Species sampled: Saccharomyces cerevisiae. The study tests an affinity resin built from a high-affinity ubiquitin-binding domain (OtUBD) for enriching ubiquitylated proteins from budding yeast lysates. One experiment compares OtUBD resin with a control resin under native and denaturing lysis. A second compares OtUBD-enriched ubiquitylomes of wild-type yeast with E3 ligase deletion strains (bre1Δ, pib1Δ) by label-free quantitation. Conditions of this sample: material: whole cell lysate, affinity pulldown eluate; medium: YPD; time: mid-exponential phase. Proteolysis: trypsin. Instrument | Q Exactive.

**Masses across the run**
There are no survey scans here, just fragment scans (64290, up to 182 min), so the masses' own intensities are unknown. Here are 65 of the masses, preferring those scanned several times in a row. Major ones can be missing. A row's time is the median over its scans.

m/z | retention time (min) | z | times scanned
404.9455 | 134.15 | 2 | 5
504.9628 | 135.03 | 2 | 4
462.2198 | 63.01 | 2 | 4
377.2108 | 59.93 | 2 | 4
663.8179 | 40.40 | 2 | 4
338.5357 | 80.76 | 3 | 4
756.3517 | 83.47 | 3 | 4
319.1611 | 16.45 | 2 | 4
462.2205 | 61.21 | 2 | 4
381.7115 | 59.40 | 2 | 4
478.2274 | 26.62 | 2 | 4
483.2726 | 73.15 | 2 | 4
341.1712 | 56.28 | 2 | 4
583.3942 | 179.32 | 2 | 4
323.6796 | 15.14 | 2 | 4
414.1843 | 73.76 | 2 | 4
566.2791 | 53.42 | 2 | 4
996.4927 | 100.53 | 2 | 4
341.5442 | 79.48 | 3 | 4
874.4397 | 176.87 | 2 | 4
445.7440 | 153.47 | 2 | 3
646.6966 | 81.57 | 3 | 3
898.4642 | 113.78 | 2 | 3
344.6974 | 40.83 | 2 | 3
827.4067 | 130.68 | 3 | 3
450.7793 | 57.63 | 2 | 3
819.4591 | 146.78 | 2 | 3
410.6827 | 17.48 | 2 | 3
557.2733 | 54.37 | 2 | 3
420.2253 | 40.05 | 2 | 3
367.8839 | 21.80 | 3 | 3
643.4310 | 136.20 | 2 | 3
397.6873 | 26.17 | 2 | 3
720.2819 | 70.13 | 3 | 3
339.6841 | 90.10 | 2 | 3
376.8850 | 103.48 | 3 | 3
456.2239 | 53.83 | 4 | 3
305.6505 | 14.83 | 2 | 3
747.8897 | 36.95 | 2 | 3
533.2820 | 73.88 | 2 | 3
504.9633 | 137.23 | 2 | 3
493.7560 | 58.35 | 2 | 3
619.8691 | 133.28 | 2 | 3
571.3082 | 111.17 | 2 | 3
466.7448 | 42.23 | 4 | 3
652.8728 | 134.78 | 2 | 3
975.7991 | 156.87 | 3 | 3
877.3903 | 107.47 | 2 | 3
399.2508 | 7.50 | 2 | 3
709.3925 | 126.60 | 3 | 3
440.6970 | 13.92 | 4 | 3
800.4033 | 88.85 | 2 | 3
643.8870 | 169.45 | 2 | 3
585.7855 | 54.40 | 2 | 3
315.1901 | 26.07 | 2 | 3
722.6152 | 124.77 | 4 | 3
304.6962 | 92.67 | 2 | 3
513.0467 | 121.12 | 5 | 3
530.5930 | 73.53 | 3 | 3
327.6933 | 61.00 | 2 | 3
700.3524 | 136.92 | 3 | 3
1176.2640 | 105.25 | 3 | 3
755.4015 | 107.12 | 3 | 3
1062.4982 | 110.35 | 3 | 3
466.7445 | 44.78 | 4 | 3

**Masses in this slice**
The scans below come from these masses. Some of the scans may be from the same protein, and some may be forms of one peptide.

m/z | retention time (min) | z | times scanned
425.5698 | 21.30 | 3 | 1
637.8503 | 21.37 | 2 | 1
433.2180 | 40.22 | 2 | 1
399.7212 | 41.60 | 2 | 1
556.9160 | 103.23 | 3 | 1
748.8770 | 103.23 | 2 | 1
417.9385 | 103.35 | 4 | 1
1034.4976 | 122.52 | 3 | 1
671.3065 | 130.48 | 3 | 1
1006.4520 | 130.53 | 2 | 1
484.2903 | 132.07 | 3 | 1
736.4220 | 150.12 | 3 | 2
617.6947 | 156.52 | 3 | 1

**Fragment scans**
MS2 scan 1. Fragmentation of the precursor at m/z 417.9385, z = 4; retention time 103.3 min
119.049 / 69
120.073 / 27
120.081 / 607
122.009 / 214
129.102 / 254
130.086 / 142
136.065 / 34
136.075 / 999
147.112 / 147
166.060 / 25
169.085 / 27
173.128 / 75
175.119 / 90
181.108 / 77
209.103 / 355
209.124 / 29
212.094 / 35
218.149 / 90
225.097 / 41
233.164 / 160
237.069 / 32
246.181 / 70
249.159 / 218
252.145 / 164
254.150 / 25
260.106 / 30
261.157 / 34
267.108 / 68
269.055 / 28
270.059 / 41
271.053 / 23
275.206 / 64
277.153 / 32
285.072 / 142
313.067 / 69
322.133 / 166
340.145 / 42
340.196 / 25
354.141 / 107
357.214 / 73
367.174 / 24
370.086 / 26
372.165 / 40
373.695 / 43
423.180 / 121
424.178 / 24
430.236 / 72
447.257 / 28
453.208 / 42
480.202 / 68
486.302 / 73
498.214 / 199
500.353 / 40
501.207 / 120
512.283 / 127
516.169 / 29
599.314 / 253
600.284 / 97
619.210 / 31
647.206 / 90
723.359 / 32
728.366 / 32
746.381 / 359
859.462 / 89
Call: HAMTGC(mmts)YLFSHEVK (confident, 99%)
Fragment ions:
  136.075 imm. Y
  120.081 imm. F
  746.381 y6
  209.103 b2
  129.102 y1-18
  599.314 y5
  249.159 int YL-28
  498.214 b5
  322.133 b3-18
  233.164 int LF-28
  147.112 y1
  130.086 y1-17
  285.072 int C(mmts)Y-28
  512.283 y4
  423.180 b4-18
  501.207 int FSHE
  354.141 int SHE
  647.206 b6
  859.462 y7
  181.108 a2
  357.214 y3-18
  430.236 y7^2+
  246.181 y2
  313.067 int C(mmts)Y
  480.202 b5-18
  267.108 int HE
  373.695 y6^2+
  453.208 int SHEV
  340.145 b3
  225.097 int SH
  372.165 int FSH
  212.094 b4-18^2+
  261.157 int LF
  728.366 y6-18
  277.153 int YL
  619.210 a6
  370.086 int GC(mmts)Y

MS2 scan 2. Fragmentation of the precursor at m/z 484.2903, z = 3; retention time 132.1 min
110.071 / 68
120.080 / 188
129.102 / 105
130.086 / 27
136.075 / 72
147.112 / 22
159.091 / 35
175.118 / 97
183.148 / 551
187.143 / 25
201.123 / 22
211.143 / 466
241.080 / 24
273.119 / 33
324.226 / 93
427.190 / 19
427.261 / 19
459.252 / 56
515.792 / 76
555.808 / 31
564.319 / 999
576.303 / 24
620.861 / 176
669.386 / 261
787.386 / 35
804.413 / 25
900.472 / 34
Call: LPLPLIVEMNRR (confident, 99%)
Fragment ions:
  564.319 y9^2+
  183.148 a2
  211.143 b2
  669.386 y11^2+
  620.861 y10^2+
  175.118 y1
  324.226 b3
  515.792 y8^2+
  459.252 y7^2+
  787.386 y6-17
  900.472 y7-17
  555.808 y9-17^2+
  804.413 y6
  576.303 y4

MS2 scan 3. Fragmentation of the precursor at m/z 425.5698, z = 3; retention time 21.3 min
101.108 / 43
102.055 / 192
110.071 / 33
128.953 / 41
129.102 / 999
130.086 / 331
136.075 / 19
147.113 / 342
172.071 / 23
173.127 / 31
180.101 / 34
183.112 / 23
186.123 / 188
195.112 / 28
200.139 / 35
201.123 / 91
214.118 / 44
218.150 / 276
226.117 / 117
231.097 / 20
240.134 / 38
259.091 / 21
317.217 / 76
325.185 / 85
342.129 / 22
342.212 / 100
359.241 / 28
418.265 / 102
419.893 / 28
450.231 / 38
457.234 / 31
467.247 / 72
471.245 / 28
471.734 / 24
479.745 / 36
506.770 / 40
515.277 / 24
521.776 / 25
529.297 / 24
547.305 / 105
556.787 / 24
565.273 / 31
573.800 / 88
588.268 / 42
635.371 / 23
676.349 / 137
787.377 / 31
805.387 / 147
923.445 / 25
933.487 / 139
Call: KNVKEEETVAK (confident, 99%)
Fragment ions:
  129.102 y1-18
  147.113 y1
  130.086 y1-17
  218.150 y2
  102.055 imm. E
  186.123 int NV-28
  805.387 y7
  933.487 y8
  676.349 y6
  226.117 b2-17
  547.305 y5
  418.265 y4
  342.212 b3
  201.123 y2-17
  573.800 y10^2+
  325.185 b3-17
  317.217 y3
  467.247 y8^2+
  214.118 int NV
  101.108 a1
  479.745 b8^2+
  200.139 y2-18
  787.377 y7-18
  419.893 parent-17^3+
  529.297 y5-18
  259.091 int EE
  231.097 int ET

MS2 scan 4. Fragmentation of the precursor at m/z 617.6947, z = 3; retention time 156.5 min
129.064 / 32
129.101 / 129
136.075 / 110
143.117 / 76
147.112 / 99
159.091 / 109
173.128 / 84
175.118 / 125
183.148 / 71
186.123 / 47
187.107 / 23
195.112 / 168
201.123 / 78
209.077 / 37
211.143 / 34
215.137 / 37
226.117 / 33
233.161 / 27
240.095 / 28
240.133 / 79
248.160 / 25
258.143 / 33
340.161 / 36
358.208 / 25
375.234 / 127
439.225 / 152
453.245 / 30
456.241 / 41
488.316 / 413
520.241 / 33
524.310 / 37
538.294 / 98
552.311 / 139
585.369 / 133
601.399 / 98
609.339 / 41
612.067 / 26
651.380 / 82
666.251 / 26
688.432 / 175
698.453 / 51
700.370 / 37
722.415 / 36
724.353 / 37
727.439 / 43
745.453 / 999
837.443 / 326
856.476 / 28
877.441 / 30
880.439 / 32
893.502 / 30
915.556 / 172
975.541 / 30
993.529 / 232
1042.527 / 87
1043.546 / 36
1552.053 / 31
Call: IPQNVVADVGIGSIISLR (confident, 99%)
Fragment ions:
  745.453 y7
  488.316 y4
  837.443 b8
  993.529 b10
  688.432 y6
  915.556 y9
  439.225 int PQNV
  552.311 b5
  375.234 y3
  175.118 y1
  538.294 int PQNVV
  601.399 y5
  173.128 int SI-28
  651.380 b6
  240.133 int IGS-18
  201.123 int SI
  183.148 a2
  727.439 y7-18
  340.161 int PQN
  722.415 b7
  211.143 b2
  226.117 int PQ
  258.143 int IGS
  453.245 b4
  358.208 y3-17

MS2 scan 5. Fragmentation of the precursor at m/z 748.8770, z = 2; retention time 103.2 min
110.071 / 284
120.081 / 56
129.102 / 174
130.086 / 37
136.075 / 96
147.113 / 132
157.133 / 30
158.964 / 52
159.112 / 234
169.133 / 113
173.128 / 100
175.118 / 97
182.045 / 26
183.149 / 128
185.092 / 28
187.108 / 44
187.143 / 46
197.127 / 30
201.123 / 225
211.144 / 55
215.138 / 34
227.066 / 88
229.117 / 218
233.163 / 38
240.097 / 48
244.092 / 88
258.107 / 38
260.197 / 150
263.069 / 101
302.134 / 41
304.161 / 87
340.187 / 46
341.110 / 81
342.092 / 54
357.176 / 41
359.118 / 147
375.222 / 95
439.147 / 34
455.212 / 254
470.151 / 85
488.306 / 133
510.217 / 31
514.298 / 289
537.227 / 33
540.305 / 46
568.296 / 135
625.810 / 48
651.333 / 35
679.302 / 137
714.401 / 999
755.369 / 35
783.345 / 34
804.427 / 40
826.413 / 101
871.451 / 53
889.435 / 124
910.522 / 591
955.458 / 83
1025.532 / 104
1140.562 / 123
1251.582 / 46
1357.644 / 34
Call: VEQDDPVPELDIK (confident, 99%)
Fragment ions:
  714.401 y6
  910.522 y8
  455.212 int PELD
  201.123 a2
  229.117 b2
  129.102 y1-18
  260.197 y2
  359.118 int QDD
  568.296 int PELDI
  488.306 y4
  147.113 y1
  1140.562 y10
  169.133 int PV-28
  375.222 y3
  244.092 int QD
  240.097 int EQ-18
  625.810 y11-18^2+
  340.187 int PEL
  357.176 b3
  258.107 int EQ
  130.086 y1-17
  651.333 int PVPELD
  783.345 b7
  197.127 int PV

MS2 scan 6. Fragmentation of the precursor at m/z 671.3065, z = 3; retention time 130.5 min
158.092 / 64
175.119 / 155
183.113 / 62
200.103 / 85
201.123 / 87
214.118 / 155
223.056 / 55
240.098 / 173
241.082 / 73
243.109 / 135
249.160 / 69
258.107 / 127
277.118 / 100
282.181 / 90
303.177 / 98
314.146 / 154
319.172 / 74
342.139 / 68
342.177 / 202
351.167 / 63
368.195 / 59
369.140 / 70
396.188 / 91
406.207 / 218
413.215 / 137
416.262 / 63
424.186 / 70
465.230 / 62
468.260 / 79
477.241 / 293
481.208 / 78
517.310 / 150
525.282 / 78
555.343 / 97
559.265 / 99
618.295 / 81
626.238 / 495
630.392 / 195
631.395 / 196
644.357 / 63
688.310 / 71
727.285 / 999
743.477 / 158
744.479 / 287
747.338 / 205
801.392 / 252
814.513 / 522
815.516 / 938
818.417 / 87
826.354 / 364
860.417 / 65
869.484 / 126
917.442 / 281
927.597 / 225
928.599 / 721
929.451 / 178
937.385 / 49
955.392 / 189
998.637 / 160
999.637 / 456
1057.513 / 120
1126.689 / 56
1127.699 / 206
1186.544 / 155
Call: LPAWGFEQQEVTC(mmts)ASSGR (confident, 99%)
Fragment ions:
  727.285 y7
  626.238 y6
  826.354 y8
  477.241 y5
  801.392 b7
  406.207 y4
  955.392 y9
  929.451 b8
  1186.544 b10
  175.119 y1
  1057.513 b9
  559.265 int PAWGF
  282.181 b3
  468.260 b4
  525.282 b5
  319.172 y3
  688.310 int PAWGFE
  158.092 y1-17
  937.385 y9-18

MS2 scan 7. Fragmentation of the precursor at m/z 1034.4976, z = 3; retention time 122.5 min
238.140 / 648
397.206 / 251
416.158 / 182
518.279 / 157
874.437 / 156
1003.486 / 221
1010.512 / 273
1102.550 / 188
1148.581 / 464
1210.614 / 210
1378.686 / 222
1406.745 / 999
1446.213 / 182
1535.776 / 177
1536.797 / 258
Call: KSESSLASTSVAPSSSSEFEVENEILEEK selected as M+1 (possible, 60%)
Fragment ions:
  1148.581 b12
  1378.686 y11
  1003.486 y8
  1102.550 y9
  518.279 y4
  874.437 y7

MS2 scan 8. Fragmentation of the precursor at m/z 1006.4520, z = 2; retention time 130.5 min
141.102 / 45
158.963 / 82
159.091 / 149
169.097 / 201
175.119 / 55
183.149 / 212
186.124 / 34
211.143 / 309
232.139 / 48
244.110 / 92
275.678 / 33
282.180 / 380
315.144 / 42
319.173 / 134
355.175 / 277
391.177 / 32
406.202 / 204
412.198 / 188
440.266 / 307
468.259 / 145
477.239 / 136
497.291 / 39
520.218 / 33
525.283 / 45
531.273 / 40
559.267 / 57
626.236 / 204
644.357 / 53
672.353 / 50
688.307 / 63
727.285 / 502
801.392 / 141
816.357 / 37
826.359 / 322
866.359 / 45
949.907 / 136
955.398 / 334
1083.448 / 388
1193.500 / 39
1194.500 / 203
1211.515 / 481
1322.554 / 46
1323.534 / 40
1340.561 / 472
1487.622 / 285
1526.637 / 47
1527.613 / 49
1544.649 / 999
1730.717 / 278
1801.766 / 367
The same neutral mass as scan 6, at another charge and at about the same time. Shared peaks include that scan's y1, y3, y4, y5, y6, y7, y8 and y9.
Call: LPAWGFEQQEVTC(mmts)ASSGR (confident, 99%)
Fragment ions:
  1544.649 y14
  727.285 y7
  1211.515 y11
  1340.561 y12
  1083.448 y10
  282.180 b3
  1801.766 y16
  955.398 y9
  826.359 y8
  211.143 b2
  440.266 a4
  1487.622 y13
  1730.717 y15
  355.175 int PAW
  183.149 a2
  406.202 y4
  626.236 y6
  1194.500 y11-17
  169.097 int PA
  412.198 int PAWG
  159.091 imm. W
  468.259 b4
  801.392 b7
  949.907 y17^2+
  477.239 y5
  319.173 y3
  244.110 int WG
  688.307 int PAWGFE
  559.267 int PAWGF
  175.119 y1
  644.357 a6
  672.353 b6
  1527.613 y14-17
  232.139 y2
  1526.637 y14-18
  1322.554 y12-18
  525.283 b5
  141.102 int PA-28
  315.144 int AWG
  1323.534 y12-17
  1193.500 y11-18
  520.218 int WGFE
  391.177 int WGF

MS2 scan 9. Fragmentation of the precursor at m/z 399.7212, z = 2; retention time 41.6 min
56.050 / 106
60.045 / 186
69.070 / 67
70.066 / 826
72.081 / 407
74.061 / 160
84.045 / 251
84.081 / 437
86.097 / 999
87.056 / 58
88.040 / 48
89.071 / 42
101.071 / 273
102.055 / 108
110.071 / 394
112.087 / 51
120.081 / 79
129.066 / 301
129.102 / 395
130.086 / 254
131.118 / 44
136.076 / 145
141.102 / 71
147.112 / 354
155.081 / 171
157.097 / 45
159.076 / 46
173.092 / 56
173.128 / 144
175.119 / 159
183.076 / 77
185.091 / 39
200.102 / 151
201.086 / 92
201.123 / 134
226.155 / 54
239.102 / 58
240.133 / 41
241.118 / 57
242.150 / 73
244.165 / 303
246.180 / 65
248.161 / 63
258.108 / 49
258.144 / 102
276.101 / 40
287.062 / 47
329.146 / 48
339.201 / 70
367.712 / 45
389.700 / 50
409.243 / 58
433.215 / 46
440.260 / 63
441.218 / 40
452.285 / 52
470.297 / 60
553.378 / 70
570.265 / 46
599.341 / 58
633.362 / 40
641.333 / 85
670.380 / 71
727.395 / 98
Call: not identified

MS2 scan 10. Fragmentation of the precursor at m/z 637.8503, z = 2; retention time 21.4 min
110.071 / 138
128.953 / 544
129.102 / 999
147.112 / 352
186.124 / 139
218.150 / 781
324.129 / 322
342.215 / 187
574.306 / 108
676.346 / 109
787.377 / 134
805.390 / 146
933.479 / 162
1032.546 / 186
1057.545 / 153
The same neutral mass as scan 3, at another charge and at about the same time. The peaks in common include scan 3's b3, y1, y2, y6, y7 and y8.
Call: KNVKEEETVAK (confident, 99%)
Fragment ions:
  129.102 y1-18
  218.150 y2
  147.112 y1
  342.215 b3
  1032.546 y9
  933.479 y8
  1057.545 b9
  805.390 y7
  787.377 y7-18
  676.346 y6

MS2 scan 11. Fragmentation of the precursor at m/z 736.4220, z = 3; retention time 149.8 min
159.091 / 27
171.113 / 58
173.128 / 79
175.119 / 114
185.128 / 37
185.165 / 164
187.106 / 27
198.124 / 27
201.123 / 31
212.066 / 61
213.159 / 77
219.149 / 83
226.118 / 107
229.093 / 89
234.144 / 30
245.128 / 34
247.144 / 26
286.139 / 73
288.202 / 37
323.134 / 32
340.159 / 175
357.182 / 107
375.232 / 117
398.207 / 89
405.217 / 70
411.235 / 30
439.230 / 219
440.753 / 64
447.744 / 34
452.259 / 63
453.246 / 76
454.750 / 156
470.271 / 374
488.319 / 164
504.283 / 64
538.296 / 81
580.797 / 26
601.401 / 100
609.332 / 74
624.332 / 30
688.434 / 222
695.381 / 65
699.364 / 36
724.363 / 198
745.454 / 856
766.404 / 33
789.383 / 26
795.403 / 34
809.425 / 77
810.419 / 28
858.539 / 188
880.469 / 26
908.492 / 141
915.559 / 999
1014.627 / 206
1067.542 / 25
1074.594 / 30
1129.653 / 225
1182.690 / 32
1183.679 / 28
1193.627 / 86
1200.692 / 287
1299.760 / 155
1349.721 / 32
Relative to scan 4, the neutral mass is about 356.18 Da heavier. The peaks in common include scan 4's y1, y3, y4, y5, y6, y7 and y9. Shifted by that mass: that scan's b4 to 809.425 (b7 here), b5 to 908.492 (b8 here), b8 to 1193.627 (b11 here), b10 to 1349.721 (b13 here).
Call: NNKIPQNVVADVGIGSIISLR (confident, 99%)
Fragment ions:
  915.559 y9
  745.454 y7
  470.271 b4
  1200.692 y12
  1129.653 y11
  688.434 y6
  439.230 int PQNV
  1014.627 y10
  858.539 y8
  340.159 b3-17
  488.319 y4
  454.750 b8^2+
  1299.760 y13
  908.492 b8
  375.232 y3
  175.119 y1
  226.118 int PQ
  601.401 y5
  229.093 b2
  1193.627 b11
  538.296 int PQNVV
  173.128 int SI-28
  809.425 b7
  453.246 b4-17
  609.332 int PQNVVA
  286.139 int VAD
  405.217 b7^2+
  695.381 b6
  504.283 b9^2+
  452.259 b4-18
  212.066 b2-17
  171.113 int VA
  288.202 y2
  1182.690 y12-18
  1349.721 b13
  201.123 int SI
  198.124 int PQ-28

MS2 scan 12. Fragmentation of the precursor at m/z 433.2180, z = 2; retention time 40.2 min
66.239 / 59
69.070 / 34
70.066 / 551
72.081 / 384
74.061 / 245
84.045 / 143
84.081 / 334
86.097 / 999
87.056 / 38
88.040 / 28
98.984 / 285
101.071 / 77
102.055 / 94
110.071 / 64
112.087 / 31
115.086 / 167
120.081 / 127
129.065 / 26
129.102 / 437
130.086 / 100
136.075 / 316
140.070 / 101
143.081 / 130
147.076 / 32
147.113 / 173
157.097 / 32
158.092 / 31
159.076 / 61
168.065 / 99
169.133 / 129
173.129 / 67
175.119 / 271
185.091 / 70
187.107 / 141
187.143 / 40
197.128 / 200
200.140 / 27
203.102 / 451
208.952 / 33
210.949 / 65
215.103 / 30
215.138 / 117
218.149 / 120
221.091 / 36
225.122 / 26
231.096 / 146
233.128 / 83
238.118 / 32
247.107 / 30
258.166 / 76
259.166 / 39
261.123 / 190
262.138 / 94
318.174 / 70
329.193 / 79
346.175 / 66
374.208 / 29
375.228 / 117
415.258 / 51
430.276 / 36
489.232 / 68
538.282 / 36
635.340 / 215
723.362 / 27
Call: TEPYIDK (confident, 99%)
Fragment ions:
  86.097 imm. L/I
  70.066 imm. P
  203.102 a2
  129.102 y1-18
  84.081 imm. K-17
  136.075 imm. Y
  74.061 a1
  635.340 y5
  261.123 int PY
  147.113 y1
  231.096 b2
  84.045 imm. E-18
  375.228 y3
  130.086 y1-17
  262.138 y2
  102.055 imm. E
  233.128 int PY-28
  318.174 y5^2+
  489.232 int PYID
  538.282 y4
  374.208 int PYI
  88.040 imm. D

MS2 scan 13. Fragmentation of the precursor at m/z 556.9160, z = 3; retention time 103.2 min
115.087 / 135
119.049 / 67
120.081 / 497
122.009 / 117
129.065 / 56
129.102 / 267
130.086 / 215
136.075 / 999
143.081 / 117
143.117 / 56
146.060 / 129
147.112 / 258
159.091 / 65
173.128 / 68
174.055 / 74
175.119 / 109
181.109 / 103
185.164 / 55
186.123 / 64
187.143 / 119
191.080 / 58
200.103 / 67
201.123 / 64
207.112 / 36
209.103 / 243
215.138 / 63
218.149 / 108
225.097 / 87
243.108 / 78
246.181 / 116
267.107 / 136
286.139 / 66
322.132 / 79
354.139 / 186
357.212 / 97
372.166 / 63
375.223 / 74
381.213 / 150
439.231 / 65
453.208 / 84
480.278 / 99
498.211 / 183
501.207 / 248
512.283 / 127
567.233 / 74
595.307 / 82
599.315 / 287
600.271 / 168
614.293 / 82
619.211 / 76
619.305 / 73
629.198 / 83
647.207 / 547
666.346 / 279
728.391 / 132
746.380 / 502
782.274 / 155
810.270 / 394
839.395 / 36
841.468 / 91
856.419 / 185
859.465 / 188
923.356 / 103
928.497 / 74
The same neutral mass as scan 1, at another charge and at about the same time. Shared peaks include scan 1's b5, b6, y1, y2, y4, y5, y6 and y7.
Call: HAMTGC(mmts)YLFSHEVK (confident, 99%)
Fragment ions:
  136.075 imm. Y
  647.207 b6
  746.380 y6
  120.081 imm. F
  810.270 b7
  599.315 y5
  129.102 y1-18
  147.112 y1
  501.207 int FSHE
  209.103 b2
  130.086 y1-17
  859.465 y7
  354.139 int SHE
  498.211 b5
  782.274 a7
  267.107 int HE
  512.283 y4
  246.181 y2
  181.109 a2
  923.356 b8
  357.212 y3-18
  225.097 int SH
  453.208 int SHEV
  629.198 b6-18
  322.132 b3-18
  619.211 a6
  375.223 y3
  372.166 int FSH

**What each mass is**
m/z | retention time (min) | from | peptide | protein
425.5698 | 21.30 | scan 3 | KNVKEEETVAK | RPS8A
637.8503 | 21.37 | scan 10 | KNVKEEETVAK | RPS8A
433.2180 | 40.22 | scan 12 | TEPYIDK | RTN2
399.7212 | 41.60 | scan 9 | unknown | -
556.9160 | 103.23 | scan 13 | HAMTGC(mmts)YLFSHEVK | PMT1
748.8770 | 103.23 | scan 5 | VEQDDPVPELDIK | PMT1
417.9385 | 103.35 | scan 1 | HAMTGC(mmts)YLFSHEVK | PMT1
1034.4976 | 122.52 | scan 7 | KSESSLASTSVAPSSSSEFEVENEILEEK selected as M+1 (uncertain) | SCT1, if the peptide is right
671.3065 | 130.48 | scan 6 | LPAWGFEQQEVTC(mmts)ASSGR | PMT1
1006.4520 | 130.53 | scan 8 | LPAWGFEQQEVTC(mmts)ASSGR | PMT1
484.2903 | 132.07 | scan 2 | LPLPLIVEMNRR | SCT1
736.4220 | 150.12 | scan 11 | NNKIPQNVVADVGIGSIISLR | PMT1
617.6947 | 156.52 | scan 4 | IPQNVVADVGIGSIISLR | PMT1

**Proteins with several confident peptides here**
- Scans 1, 4, 5, 6, 8, 11 and 13: 5 peptides of Dolichyl-phosphate-mannose--protein mannosyltransferase 1 (PMT1, P33775). These scans cover residues 10-22, 316-336 and 472-503 of its 817 residues.